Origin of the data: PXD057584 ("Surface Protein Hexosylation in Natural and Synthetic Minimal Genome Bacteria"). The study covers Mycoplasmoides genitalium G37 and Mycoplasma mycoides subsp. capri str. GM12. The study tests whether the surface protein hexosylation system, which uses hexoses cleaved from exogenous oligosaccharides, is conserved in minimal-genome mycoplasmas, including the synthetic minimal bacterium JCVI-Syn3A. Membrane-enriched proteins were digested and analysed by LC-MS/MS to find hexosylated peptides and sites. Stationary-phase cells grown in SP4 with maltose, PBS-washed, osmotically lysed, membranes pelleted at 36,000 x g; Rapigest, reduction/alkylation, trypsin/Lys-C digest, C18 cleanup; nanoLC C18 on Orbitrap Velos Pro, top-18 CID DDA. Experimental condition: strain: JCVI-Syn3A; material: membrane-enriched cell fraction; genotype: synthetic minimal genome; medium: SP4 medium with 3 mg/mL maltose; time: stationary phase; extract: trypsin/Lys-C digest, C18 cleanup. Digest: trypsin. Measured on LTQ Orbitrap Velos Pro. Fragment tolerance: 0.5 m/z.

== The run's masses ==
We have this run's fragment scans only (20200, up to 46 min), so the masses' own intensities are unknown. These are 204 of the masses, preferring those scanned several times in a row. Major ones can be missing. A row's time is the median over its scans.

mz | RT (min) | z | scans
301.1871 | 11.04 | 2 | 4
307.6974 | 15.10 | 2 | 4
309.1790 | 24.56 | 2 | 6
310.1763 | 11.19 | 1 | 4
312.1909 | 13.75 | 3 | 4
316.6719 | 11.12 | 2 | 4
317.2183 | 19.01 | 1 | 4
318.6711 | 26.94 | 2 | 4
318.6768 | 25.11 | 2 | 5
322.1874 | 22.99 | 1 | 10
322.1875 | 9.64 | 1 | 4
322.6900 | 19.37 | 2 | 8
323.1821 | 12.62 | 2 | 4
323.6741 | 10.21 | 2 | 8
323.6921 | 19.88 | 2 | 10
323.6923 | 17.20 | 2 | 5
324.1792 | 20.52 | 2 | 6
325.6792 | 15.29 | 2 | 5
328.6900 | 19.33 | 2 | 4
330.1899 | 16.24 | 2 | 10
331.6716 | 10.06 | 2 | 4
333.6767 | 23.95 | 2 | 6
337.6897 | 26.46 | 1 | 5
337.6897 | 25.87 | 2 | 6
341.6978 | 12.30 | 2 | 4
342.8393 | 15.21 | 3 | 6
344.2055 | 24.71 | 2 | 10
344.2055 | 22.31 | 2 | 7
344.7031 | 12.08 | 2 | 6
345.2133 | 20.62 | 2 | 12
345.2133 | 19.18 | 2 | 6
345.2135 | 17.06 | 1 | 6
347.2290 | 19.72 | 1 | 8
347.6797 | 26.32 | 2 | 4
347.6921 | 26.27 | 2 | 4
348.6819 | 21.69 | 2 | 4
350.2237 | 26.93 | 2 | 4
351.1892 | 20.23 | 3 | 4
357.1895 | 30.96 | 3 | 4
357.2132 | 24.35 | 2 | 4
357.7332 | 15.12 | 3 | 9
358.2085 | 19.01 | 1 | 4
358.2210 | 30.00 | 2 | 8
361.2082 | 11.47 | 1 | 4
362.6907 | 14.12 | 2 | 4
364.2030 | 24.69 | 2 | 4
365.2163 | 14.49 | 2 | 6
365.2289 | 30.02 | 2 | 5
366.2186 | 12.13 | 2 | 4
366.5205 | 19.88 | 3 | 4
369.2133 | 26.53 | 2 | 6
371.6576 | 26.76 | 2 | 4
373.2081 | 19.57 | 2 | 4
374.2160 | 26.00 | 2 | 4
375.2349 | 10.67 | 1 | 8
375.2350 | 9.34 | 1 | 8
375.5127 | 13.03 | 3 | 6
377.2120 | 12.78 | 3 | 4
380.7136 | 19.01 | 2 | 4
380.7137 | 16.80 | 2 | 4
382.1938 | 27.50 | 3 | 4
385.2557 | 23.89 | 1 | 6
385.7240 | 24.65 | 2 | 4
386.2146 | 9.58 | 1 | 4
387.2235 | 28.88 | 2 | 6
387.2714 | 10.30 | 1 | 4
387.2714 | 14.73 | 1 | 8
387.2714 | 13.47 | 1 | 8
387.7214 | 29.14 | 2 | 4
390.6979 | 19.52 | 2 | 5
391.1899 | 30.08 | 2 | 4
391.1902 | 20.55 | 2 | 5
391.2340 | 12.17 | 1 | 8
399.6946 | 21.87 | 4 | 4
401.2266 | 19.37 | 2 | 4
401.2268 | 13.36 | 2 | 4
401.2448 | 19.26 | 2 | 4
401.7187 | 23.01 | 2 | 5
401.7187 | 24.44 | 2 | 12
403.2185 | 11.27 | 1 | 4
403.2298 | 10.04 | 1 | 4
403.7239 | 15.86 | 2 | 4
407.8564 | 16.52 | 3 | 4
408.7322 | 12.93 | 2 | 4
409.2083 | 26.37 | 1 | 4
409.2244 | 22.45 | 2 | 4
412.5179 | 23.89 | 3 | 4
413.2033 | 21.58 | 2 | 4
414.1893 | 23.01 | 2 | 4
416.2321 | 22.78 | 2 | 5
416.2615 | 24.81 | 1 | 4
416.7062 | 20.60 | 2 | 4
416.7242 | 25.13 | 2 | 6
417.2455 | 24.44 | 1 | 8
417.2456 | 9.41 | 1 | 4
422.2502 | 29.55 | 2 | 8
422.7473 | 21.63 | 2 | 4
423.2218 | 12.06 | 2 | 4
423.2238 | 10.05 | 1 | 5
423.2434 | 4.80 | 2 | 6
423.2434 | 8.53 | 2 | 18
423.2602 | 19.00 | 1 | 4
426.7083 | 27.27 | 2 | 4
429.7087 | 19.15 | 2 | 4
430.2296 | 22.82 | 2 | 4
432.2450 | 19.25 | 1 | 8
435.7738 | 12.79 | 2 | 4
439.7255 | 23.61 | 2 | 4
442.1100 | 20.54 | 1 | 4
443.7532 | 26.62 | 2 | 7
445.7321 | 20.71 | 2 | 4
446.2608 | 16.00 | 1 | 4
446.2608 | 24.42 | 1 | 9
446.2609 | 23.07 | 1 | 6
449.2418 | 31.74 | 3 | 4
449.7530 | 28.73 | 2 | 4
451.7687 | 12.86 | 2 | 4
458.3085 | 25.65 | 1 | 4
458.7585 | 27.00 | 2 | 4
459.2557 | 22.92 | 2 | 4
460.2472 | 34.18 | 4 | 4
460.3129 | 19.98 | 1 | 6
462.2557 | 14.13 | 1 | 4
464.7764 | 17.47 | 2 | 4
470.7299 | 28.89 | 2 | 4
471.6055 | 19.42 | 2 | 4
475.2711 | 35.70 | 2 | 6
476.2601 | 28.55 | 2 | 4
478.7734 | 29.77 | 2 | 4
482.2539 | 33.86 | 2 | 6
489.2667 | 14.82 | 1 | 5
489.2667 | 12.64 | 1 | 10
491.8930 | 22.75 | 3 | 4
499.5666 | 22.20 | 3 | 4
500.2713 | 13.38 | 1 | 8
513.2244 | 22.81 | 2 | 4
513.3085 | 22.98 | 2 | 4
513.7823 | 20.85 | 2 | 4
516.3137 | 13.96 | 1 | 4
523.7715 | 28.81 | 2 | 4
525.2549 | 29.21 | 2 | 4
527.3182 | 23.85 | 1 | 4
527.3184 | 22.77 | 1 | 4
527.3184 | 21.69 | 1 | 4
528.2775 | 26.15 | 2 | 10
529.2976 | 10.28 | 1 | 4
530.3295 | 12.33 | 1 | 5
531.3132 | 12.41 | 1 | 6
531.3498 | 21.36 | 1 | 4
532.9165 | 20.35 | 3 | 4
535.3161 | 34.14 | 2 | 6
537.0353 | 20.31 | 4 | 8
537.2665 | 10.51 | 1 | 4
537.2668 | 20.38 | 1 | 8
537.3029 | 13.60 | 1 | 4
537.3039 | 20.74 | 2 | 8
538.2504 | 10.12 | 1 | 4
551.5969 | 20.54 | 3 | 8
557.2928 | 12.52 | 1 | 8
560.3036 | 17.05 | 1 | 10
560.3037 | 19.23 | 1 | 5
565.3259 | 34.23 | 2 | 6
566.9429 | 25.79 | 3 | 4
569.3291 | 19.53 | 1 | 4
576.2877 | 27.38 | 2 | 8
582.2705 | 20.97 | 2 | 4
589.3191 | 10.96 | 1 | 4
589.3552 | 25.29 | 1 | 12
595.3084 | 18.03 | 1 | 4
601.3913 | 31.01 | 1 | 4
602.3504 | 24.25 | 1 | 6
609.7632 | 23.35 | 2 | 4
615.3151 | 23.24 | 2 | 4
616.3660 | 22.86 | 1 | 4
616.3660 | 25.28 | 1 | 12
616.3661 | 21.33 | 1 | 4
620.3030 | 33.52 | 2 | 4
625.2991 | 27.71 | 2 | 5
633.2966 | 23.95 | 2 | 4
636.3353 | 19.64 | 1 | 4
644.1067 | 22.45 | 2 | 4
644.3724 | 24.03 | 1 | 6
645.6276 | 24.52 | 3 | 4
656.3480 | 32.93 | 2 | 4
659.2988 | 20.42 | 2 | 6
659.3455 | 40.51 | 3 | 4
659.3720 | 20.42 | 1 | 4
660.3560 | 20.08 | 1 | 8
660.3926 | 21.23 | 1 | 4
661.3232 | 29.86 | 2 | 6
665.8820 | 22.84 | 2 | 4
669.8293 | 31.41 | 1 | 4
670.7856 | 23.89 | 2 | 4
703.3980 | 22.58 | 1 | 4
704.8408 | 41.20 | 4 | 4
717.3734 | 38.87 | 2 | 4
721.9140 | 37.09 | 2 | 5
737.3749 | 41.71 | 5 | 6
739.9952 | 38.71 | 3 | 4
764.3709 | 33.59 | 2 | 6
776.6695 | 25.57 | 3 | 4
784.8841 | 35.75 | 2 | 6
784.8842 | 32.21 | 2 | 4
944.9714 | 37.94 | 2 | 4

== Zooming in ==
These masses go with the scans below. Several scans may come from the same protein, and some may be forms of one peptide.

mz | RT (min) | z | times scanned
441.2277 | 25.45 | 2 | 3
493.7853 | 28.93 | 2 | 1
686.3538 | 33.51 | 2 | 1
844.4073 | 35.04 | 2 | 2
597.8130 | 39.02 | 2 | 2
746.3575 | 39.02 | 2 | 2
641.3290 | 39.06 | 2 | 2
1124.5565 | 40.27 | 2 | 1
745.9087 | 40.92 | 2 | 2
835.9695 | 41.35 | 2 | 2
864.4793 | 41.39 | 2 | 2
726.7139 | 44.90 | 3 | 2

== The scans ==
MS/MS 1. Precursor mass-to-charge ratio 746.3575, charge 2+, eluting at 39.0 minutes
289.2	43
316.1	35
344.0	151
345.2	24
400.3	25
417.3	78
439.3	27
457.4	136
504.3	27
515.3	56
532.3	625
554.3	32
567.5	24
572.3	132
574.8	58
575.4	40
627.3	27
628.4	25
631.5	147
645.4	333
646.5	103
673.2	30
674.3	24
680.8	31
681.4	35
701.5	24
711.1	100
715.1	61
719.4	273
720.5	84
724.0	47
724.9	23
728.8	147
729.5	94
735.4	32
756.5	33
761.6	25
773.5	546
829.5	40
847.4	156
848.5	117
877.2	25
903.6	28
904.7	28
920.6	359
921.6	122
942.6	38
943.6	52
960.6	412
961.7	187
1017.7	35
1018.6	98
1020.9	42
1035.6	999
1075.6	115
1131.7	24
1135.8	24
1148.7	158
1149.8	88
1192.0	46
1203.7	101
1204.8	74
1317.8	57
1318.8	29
Fragment ions: y2 at 289.2, y3 at 417.3, y4 at 532.3, y5 at 645.4, y6 at 773.5, y7 at 920.6, y8 at 1035.6, y9 at 1148.7, y10^2+ at 631.5, b4 at 457.4, b5 at 572.3, b6 at 719.4, b7 at 847.4, b8 at 960.6, b9 at 1075.6, b10 at 1203.7, b11 at 1317.8, y3-NH3 at 400.3, y4-NH3 at 515.3, y5-H2O at 627.3, y6-NH3 at 756.5, y7-NH3 at 903.6, y8-H2O at 1017.7, y8-NH3 at 1018.6, y9-NH3 at 1131.7, b4-H2O at 439.3, b5-H2O at 554.3, b6-H2O at 701.5, b7-H2O at 829.5, b8-H2O at 942.6, b8-NH3 at 943.6, y5 iso1 at 646.5, b6 iso1 at 720.5, y7 iso1 at 921.6, b8 iso1 at 961.7, y9 iso1 at 1149.8, b10 iso1 at 1204.8, b11 iso1 at 1318.8
Shortlist:
1. DDLLDFQIDQNR 99%
Protein: Phenylalanine--tRNA ligase beta subunit (pheT, Q6MT18, Mycoplasma mycoides)

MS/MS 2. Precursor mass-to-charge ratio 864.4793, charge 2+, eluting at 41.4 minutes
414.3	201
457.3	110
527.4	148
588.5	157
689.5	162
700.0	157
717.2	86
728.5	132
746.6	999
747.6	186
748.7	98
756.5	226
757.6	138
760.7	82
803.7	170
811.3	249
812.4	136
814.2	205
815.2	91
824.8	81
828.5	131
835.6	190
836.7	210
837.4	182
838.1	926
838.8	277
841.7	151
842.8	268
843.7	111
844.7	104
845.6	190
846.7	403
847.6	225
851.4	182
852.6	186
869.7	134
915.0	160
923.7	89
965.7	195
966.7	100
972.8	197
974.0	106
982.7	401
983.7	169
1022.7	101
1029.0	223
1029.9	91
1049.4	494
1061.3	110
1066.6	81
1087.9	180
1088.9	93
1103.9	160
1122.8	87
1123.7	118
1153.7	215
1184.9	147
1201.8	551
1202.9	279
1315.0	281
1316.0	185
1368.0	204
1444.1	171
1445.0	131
Fragment ions: y5 at 588.5, y6 at 689.5, y7 at 746.6, y9 at 972.8, y11 at 1201.8, y12 at 1315.0, b3 at 414.3, b4 at 527.4, b6 at 756.5, b7 at 869.7, b8 at 982.7, y8-H2O at 841.7, b7-NH3 at 852.6, b8-NH3 at 965.7, b9-NH3 at 1022.7, b10-H2O at 1122.8, b10-NH3 at 1123.7, a6 or y7-H2O at 728.5, y7 iso1 at 747.6, b6 iso1 at 757.6, b8-NH3 iso1 at 966.7, b8 iso1 at 983.7, y11 iso1 at 1202.9, y12 iso1 at 1316.0
Shortlist:
1. [Carbamidomethyl]-LNEINDLLGTNLTIK 70%
Protein: Phenylalanine--tRNA ligase beta subunit (pheT, Q6MT18, Mycoplasma mycoides), if the peptide is right

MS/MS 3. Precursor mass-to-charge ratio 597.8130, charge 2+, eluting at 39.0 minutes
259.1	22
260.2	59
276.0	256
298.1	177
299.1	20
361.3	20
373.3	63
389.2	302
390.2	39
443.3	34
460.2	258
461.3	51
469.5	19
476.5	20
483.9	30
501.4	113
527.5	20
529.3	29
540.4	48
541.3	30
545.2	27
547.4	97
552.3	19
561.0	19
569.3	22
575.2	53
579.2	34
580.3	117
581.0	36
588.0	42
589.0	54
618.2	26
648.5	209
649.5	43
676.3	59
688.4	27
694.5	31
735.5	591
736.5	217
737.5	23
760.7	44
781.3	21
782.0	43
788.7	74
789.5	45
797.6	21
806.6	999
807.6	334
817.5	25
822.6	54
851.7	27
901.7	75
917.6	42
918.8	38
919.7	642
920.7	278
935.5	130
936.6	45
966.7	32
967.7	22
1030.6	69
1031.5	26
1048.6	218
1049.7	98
Fragment ions: y2 at 260.2, y3 at 373.3, y4 at 501.4, y5 at 648.5, y6 at 735.5, y7 at 806.6, y8 at 919.7, y9^2+ at 540.4, b2 at 276.0, b3 at 389.2, b4 at 460.2, b5 at 547.4, b6 at 694.5, b7 at 822.6, b8 at 935.5, b9 at 1048.6, y8-H2O at 901.7, b5-H2O at 529.3, b6-H2O at 676.3, b9-H2O at 1030.6, b3 iso1 at 390.2, b4 iso1 at 461.3, y5 iso1 at 649.5, y6 iso1 at 736.5, y7 iso1 at 807.6, y8 iso1 at 920.7, b8 iso1 at 936.6, b9 iso1 at 1049.7
Shortlist:
1. DC[Carbamidomethyl]LASFQILK 99%
Protein: Phenylalanine--tRNA ligase beta subunit (pheT, Q6MT18, Mycoplasma mycoides)

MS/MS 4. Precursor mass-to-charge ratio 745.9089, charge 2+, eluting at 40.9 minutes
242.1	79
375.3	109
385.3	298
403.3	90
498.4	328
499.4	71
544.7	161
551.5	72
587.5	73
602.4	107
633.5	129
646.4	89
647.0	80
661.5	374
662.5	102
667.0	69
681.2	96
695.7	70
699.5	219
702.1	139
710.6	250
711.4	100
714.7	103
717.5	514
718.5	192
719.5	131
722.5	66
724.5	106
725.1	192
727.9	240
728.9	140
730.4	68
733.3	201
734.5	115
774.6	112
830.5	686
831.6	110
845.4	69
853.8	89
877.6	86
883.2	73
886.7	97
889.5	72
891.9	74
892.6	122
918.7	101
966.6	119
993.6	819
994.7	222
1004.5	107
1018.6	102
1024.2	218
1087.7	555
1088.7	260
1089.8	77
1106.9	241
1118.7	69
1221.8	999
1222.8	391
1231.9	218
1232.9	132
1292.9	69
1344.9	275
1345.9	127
Fragment ions: y5 at 602.4, y6 at 717.5, y7 at 830.5, y8 at 993.6, y10 at 1221.8, b3 at 385.3, b4 at 498.4, b5 at 661.5, b6 at 774.6, b7 at 889.5, b8 at 1004.5, b9 at 1118.7, b11 at 1344.9, a5 at 633.5, b4 iso1 at 499.4, b5 iso1 at 662.5, y6 iso1 at 718.5, y7 iso1 at 831.6, y8 iso1 at 994.7, y10 iso1 at 1222.8, b11 iso1 at 1345.9
Shortlist:
1. [Carbamidomethyl]-IVDLYLDDNLIK 75%
Protein: Phenylalanine--tRNA ligase beta subunit (pheT, Q6MT18, Mycoplasma mycoides), if the peptide is right

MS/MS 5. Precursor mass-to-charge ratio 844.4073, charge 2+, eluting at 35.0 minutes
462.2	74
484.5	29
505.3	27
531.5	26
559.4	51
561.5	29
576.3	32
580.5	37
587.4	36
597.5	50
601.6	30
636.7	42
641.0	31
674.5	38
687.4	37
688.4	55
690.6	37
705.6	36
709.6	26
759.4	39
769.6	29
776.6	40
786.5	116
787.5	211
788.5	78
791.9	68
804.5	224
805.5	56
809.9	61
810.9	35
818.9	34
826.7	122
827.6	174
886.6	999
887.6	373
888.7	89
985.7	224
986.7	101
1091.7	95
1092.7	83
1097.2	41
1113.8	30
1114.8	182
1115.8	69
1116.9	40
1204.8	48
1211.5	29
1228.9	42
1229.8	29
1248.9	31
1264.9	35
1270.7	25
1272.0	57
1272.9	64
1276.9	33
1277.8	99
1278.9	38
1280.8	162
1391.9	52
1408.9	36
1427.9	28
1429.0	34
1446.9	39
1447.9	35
Fragment ions: y4 at 587.4, y8 at 1091.7, y12^2+ at 787.5, b5 at 597.5, y8 iso1 at 1092.7
Shortlist:
1. NQQLIENNFYYNK 40%
Protein: Phenylalanine--tRNA ligase beta subunit (pheT, Q6MT18, Mycoplasma mycoides), if the peptide is right

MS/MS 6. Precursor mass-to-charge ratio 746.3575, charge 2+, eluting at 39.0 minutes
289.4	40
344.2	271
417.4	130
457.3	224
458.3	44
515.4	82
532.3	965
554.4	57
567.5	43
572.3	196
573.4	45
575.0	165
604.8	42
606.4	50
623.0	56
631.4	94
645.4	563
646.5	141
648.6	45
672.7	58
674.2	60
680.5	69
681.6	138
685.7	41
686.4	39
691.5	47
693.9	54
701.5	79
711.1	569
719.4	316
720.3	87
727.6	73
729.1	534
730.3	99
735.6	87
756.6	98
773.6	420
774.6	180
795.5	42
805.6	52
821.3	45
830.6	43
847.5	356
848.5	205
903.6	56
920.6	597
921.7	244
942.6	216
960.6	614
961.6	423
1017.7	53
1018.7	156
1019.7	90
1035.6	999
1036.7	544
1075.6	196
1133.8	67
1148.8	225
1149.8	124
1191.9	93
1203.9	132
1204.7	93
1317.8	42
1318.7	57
The same precursor as scan 1 and at about the same time. Shared peaks include that scan's y3, y4, y5, y6, y7, y8, y9 and y10^2+.
Fragment ions: y2 at 289.4, y3 at 417.4, y4 at 532.3, y5 at 645.4, y6 at 773.6, y7 at 920.6, y8 at 1035.6, y9 at 1148.8, y9^2+ at 575.0, y10^2+ at 631.4, b3 at 344.2, b4 at 457.3, b5 at 572.3, b6 at 719.4, b7 at 847.5, b8 at 960.6, b9 at 1075.6, b11 at 1317.8, y7-NH3 at 903.6, b5-H2O at 554.4, b6-H2O at 701.5, b7-NH3 at 830.6, b8-H2O at 942.6, b4 iso1 at 458.3, b5 iso1 at 573.4, y5 iso1 at 646.5, b6 iso1 at 720.3, y6 iso1 at 774.6, b7 iso1 at 848.5, y7 iso1 at 921.7, b8 iso1 at 961.6, y8 iso1 at 1036.7, y9 iso1 at 1149.8
Shortlist:
1. DDLLDFQIDQNR 99%
Protein: Phenylalanine--tRNA ligase beta subunit (pheT, Q6MT18, Mycoplasma mycoides)

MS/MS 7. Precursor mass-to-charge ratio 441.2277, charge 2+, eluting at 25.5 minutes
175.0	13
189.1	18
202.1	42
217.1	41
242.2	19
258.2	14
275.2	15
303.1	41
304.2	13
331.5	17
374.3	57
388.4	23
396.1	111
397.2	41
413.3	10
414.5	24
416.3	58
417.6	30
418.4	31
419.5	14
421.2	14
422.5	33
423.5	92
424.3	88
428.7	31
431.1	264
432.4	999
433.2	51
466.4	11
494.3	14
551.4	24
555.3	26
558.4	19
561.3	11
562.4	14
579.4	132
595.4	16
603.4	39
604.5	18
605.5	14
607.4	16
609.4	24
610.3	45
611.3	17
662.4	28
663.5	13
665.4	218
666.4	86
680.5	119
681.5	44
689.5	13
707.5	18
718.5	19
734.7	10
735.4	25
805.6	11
Fragment ions: y3 at 416.3, y4 at 579.4, y5 at 680.5, b2 at 202.1, y5-H2O at 662.4, a5 at 551.4, prec-H2O^2+ at 432.4, y5-H2O iso1 at 663.5, y5 iso1 at 681.5
Shortlist:
1. SNTYLQR 99%
Protein: Phenylalanine--tRNA ligase beta subunit (pheT, Q6MT18, Mycoplasma mycoides)

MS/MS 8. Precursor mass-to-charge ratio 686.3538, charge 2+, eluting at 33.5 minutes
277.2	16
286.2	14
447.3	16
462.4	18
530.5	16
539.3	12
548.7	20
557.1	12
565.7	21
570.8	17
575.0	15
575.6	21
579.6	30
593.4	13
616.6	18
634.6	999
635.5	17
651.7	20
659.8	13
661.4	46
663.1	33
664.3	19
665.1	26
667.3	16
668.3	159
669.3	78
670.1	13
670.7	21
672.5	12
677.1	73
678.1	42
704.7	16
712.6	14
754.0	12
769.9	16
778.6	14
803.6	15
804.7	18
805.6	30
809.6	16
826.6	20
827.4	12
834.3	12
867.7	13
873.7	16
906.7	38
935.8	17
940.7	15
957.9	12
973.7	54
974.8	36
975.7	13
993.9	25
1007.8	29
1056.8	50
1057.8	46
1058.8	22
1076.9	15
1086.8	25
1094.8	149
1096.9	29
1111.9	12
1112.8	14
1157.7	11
Fragment ions: y5 at 575.6, y8 at 973.7, y9 at 1086.8, y10^2+ at 579.6, b10-NH3 at 1094.8, y8 iso1 at 974.8
Shortlist:
1. DVAIFNHSINNK 75%
Protein: Phenylalanine--tRNA ligase beta subunit (pheT, Q6MT18, Mycoplasma mycoides), if the peptide is right

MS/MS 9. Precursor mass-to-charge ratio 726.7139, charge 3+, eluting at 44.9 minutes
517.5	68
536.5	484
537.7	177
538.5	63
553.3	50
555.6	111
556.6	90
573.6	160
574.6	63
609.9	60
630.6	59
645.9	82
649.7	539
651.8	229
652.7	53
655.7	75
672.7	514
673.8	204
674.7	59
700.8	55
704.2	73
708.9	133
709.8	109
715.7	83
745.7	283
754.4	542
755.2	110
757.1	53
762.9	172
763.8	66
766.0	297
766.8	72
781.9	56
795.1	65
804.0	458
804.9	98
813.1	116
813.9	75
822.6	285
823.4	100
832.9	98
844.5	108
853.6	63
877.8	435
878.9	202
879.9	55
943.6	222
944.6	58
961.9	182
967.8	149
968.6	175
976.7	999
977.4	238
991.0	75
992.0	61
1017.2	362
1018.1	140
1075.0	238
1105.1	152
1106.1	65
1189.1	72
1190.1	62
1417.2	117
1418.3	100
Fragment ions: y4 at 536.5, y5 at 649.7, y6 at 762.9, y7 at 877.8, y8 at 991.0, y9^2+ at 553.3, b5 at 573.6, b6 at 672.7, b7 at 832.9, b8 at 961.9, b9 at 1075.0, b11^2+ at 651.8, b5-H2O at 555.6, b6-NH3 at 655.7, y4 iso1 at 537.7, b5 iso1 at 574.6, b6 iso1 at 673.8, y6 iso1 at 763.8, y7 iso1 at 878.9
Shortlist:
1. LNPTFVC[Carbamidomethyl]EINLDILNQFK 99%
Protein: Phenylalanine--tRNA ligase beta subunit (pheT, Q6MT18, Mycoplasma mycoides)

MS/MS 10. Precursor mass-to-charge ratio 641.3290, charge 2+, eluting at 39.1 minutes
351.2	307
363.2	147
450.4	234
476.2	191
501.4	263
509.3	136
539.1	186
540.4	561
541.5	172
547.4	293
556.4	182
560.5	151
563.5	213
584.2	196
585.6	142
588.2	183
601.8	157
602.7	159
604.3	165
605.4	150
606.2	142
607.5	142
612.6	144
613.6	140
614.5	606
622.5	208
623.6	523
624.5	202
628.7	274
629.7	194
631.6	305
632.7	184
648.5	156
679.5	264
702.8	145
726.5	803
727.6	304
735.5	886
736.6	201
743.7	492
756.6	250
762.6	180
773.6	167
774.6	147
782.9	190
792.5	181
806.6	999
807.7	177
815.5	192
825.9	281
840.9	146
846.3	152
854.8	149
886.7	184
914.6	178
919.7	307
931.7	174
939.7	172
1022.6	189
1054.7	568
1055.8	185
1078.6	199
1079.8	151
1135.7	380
Compared with scan 3, the neutral mass is about 87.03 Da heavier. The peaks in common include scan 3's y4, y5, y6, y7, y8 and y9^2+. Shifted by that mass: scan 3's b2 to 363.2 (b3 here), b3 to 476.2 (b4 here), b4 to 547.4 (b5 here), b8 to 1022.6 (b9 here), b9 to 1135.7 (b10 here).
Fragment ions: y4 at 501.4, y5 at 648.5, y6 at 735.5, y7 at 806.6, y8 at 919.7, y9^2+ at 540.4, b3 at 363.2, b4 at 476.2, b5 at 547.4, b9 at 1022.6, b10 at 1135.7, y6 iso1 at 736.6, y7 iso1 at 807.7
Shortlist:
1. SDC[Carbamidomethyl]LASFQILK 99%
Protein: Phenylalanine--tRNA ligase beta subunit (pheT, Q6MT18, Mycoplasma mycoides)

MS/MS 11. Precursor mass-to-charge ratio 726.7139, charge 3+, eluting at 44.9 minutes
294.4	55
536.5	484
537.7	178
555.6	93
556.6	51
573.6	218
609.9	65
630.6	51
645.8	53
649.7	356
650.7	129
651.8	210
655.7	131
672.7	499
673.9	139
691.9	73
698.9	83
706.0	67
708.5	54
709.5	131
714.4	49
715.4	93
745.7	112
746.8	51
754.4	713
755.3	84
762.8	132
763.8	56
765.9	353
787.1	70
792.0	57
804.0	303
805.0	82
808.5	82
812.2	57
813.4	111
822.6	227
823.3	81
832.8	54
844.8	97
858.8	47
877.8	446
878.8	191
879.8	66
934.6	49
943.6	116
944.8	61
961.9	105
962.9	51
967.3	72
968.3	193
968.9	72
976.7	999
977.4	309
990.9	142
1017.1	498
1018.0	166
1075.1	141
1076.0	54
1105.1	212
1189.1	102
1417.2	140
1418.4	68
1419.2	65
Same precursor as scan 9 and at about the same time. The peaks in common include scan 9's b6, b7, b11^2+, y4, y5, y6, y7 and y8.
Fragment ions: y2 at 294.4, y4 at 536.5, y5 at 649.7, y6 at 762.8, y7 at 877.8, y8 at 990.9, b5 at 573.6, b6 at 672.7, b7 at 832.8, b11^2+ at 651.8, y16-H2O^2+ at 967.3, b5-H2O at 555.6, y6-NH3 or y12-NH3^2+ at 745.7, y5 iso1 at 650.7, y6 iso1 at 763.8, y7 iso1 at 878.8
Shortlist:
1. LNPTFVC[Carbamidomethyl]EINLDILNQFK 99%
Protein: Phenylalanine--tRNA ligase beta subunit (pheT, Q6MT18, Mycoplasma mycoides)

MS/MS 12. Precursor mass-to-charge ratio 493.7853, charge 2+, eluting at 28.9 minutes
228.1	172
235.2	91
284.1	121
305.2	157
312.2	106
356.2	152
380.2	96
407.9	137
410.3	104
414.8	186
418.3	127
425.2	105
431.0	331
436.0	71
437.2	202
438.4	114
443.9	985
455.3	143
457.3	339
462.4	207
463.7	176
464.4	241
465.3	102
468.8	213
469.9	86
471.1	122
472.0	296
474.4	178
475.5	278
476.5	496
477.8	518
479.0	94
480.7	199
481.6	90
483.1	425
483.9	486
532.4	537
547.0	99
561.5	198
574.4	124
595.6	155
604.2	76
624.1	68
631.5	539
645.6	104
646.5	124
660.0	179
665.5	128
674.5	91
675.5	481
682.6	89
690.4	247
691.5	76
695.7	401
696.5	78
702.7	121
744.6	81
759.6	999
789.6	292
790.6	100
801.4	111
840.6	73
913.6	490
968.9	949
Fragment ions: y3 at 305.2, y4 at 418.3, y5 at 532.4, y6 at 631.5, y7 at 759.6, y7^2+ at 380.2, b2 at 228.1, b3 at 356.2, b4 at 455.3, b6 at 682.6, b8 at 840.6, b6-NH3 at 665.5, b4-H2O or y8^2+ at 437.2
Shortlist:
1. LNQVNIGTK 98%
Protein: Phenylalanine--tRNA ligase beta subunit (pheT, Q6MT18, Mycoplasma mycoides)

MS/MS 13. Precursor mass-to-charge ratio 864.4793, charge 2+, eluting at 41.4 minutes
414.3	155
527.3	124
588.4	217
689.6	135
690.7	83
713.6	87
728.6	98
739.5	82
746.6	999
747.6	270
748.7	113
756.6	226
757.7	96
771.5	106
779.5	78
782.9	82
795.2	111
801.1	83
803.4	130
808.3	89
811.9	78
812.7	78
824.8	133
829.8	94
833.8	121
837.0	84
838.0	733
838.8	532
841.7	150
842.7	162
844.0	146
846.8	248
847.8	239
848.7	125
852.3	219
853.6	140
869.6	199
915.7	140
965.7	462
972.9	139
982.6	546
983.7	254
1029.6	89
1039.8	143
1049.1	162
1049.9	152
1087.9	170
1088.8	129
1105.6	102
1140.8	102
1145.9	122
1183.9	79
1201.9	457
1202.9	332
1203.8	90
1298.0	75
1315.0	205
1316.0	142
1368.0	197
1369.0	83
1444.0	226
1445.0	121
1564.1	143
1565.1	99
Fragment ions: y5 at 588.4, y6 at 689.6, y7 at 746.6, y9 at 972.9, y10 at 1087.9, y11 at 1201.9, y12 at 1315.0, y13 at 1444.0, y14^2+ at 779.5, b3 at 414.3, b4 at 527.3, b6 at 756.6, b7 at 869.6, b8 at 982.6, b9 at 1039.8, b10 at 1140.8, b12 at 1368.0, y8-NH3 at 842.7, y11-H2O at 1183.9, y12-NH3 at 1298.0, b6-NH3 at 739.5, b8-NH3 at 965.7, b14-H2O at 1564.1, a6 or y7-H2O at 728.6, y8-H2O or a7 at 841.7, y7 iso1 at 747.6, b6 iso1 at 757.7, b8 iso1 at 983.7, y10 iso1 at 1088.8, y11 iso1 at 1202.9, y12 iso1 at 1316.0, b12 iso1 at 1369.0, y13 iso1 at 1445.0, b14-H2O iso1 at 1565.1
Shortlist:
1. [Carbamidomethyl]-LNEINDLLGTNLTIK 75%
Protein: Phenylalanine--tRNA ligase beta subunit (pheT, Q6MT18, Mycoplasma mycoides), if the peptide is right

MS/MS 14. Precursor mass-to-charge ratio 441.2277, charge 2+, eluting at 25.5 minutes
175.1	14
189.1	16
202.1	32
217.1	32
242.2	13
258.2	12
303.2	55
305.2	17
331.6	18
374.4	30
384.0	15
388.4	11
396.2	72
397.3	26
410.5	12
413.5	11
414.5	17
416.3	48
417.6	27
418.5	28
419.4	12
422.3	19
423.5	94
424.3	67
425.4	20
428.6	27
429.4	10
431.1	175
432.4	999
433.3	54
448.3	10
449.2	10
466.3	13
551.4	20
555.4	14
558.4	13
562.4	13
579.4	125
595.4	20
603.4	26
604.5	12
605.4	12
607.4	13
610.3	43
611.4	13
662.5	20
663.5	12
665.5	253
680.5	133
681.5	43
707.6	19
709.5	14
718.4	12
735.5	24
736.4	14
Same precursor as scan 7 and at about the same time. The peaks in common include that scan's b2, y3 and y5.
Fragment ions: y3 at 416.3, y5 at 680.5, b2 at 202.1, a5 at 551.4, y4 or b5 at 579.4, prec-H2O^2+ at 432.4, y5 iso1 at 681.5
Shortlist:
1. SNTYLQR 99%
Protein: Phenylalanine--tRNA ligase beta subunit (pheT, Q6MT18, Mycoplasma mycoides)

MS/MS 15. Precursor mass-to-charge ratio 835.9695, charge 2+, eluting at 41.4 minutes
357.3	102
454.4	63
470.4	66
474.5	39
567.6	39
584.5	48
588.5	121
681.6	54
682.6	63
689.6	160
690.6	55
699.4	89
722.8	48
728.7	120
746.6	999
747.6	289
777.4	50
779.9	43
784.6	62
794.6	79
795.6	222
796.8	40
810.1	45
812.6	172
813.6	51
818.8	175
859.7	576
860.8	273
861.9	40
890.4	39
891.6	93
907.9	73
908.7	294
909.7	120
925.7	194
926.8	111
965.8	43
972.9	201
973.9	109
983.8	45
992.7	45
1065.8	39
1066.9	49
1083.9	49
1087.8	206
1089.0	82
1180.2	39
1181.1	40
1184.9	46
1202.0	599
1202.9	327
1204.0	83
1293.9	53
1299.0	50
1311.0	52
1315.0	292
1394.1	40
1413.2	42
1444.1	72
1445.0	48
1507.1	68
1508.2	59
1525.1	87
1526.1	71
Fragment ions: y4 at 474.5, y5 at 588.5, y6 at 689.6, y7 at 746.6, y8 at 859.7, y9 at 972.9, y10 at 1087.8, y11 at 1202.0, y12 at 1315.0, y13 at 1444.1, y13^2+ at 722.8, b3 at 357.3, b4 at 470.4, b5 at 584.5, b6 at 699.4, b7 at 812.6, b8 at 925.7, b12 at 1311.0, b14 at 1525.1, y7-H2O at 728.7, y11-NH3 at 1184.9, b5-NH3 at 567.6, b6-H2O at 681.6, b6-NH3 at 682.6, b7-H2O at 794.6, b7-NH3 at 795.6, b8-NH3 at 908.7, b9-NH3 at 965.8, b10-H2O at 1065.8, b12-NH3 at 1293.9, b14-H2O at 1507.1, a7 at 784.6, y6 iso1 at 690.6, y7 iso1 at 747.6, b7-NH3 iso1 at 796.8, b7 iso1 at 813.6, y8 iso1 at 860.8, b8-NH3 iso1 at 909.7, b8 iso1 at 926.8, y9 iso1 at 973.9, y10 iso1 at 1089.0, y11 iso1 at 1202.9, y13 iso1 at 1445.0, b14-H2O iso1 at 1508.2, b14 iso1 at 1526.1
Shortlist:
1. LNEINDLLGTNLTIK 99%
Protein: Phenylalanine--tRNA ligase beta subunit (pheT, Q6MT18, Mycoplasma mycoides)

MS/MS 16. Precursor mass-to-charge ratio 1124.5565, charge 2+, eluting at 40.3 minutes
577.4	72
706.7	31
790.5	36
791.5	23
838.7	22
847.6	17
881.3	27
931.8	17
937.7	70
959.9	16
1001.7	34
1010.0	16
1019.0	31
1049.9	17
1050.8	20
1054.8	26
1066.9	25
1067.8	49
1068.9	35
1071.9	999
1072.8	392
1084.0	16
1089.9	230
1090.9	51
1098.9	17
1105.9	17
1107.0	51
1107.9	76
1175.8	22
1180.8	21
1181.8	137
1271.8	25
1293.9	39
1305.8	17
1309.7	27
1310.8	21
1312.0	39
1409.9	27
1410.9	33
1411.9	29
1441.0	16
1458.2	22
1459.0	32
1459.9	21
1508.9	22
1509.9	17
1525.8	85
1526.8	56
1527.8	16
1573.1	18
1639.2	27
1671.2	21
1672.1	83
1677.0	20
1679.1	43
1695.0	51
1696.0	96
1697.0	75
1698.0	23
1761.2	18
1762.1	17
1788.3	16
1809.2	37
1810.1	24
Fragment ions: y5 at 577.4, y7 at 790.5, y8 at 937.7, y9 at 1066.9, y10 at 1181.8, y11 at 1309.7, y12 at 1410.9, y13 at 1525.8, y15 at 1696.0, y16 at 1809.2, b8 at 838.7, b10 at 1067.8, b12 at 1312.0, b13 at 1459.0, b14 at 1573.1, b15 at 1672.1, y13-NH3 at 1508.9, y15-NH3 at 1679.1, b7-NH3 at 706.7, b10-NH3 at 1050.8, b12-H2O at 1293.9, y7 iso1 at 791.5, b10 iso1 at 1068.9, y11 iso1 at 1310.8, y12 iso1 at 1411.9, b13 iso1 at 1459.9, y13-NH3 iso1 at 1509.9, y13 iso1 at 1526.8, y15 iso1 at 1697.0, y16 iso1 at 1810.1
Shortlist:
1. LVNIIGLDTQN[Deamidated]EFNVDNNSK 60%
2. LVNIIGLDTQ[Deamidated]NEFNVDNNSK 35%
Protein: Phenylalanine--tRNA ligase beta subunit (pheT, Q6MT18, Mycoplasma mycoides)

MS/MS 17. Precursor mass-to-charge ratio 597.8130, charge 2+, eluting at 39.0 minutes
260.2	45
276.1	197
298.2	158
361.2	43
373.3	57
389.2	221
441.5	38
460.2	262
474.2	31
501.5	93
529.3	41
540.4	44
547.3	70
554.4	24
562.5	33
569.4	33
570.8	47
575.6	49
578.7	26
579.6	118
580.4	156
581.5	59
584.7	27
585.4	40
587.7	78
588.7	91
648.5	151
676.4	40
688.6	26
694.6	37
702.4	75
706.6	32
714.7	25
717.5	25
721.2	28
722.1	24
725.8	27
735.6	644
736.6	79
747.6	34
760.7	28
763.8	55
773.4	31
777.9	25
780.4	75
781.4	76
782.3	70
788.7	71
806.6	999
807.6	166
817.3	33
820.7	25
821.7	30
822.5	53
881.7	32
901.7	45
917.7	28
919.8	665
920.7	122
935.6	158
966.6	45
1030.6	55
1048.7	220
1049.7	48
Same precursor as scan 3 and at about the same time. Shared peaks include scan 3's b9, y2, y3, y4, y5, y6, y7 and y8.
Fragment ions: y2 at 260.2, y3 at 373.3, y4 at 501.5, y5 at 648.5, y6 at 735.6, y7 at 806.6, y8 at 919.8, b2 at 276.1, b3 at 389.2, b4 at 460.2, b5 at 547.3, b6 at 694.6, b7 at 822.5, b8 at 935.6, b9 at 1048.7, y6-H2O at 717.5, y7-H2O at 788.7, y8-H2O at 901.7, b5-H2O at 529.3, b6-H2O at 676.4, b9-H2O at 1030.6, a3 at 361.2, prec-H2O^2+ at 588.7, y6 iso1 at 736.6, y7 iso1 at 807.6, y8 iso1 at 920.7, b9 iso1 at 1049.7
Shortlist:
1. DC[Carbamidomethyl]LASFQILK 99%
Protein: Phenylalanine--tRNA ligase beta subunit (pheT, Q6MT18, Mycoplasma mycoides)

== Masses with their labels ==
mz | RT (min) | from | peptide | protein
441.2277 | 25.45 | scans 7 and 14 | SNTYLQR | pheT
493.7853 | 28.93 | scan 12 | LNQVNIGTK | pheT
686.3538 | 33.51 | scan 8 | DVAIFNHSINNK (uncertain) | pheT, if the peptide is right
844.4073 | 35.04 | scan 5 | NQQLIENNFYYNK (only a guess) | pheT, if the peptide is right
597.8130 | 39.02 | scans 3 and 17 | DC[Carbamidomethyl]LASFQILK | pheT
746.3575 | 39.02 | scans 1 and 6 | DDLLDFQIDQNR | pheT
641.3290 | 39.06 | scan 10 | SDC[Carbamidomethyl]LASFQILK | pheT
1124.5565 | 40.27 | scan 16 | LVNIIGLDTQN[Deamidated]EFNVDNNSK (site uncertain) | pheT
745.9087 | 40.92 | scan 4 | [Carbamidomethyl]-IVDLYLDDNLIK (uncertain) | pheT, if the peptide is right
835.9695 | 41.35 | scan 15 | LNEINDLLGTNLTIK | pheT
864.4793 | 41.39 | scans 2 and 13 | [Carbamidomethyl]-LNEINDLLGTNLTIK (uncertain) | pheT, if the peptide is right
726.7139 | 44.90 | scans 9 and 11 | LNPTFVC[Carbamidomethyl]EINLDILNQFK | pheT

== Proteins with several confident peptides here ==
- Scans 1, 3, 6, 7, 9, 10, 11, 12, 14, 15, 16 and 17: 8 peptides of Phenylalanine--tRNA ligase beta subunit (pheT, Q6MT18, Mycoplasma mycoides). These scans cover residues 64-72, 177-187, 312-331, 355-361, 411-425, 442-453 and 675-692 of its 794 residues. Scans 2, 4, 5, 8 and 13 may belong here too.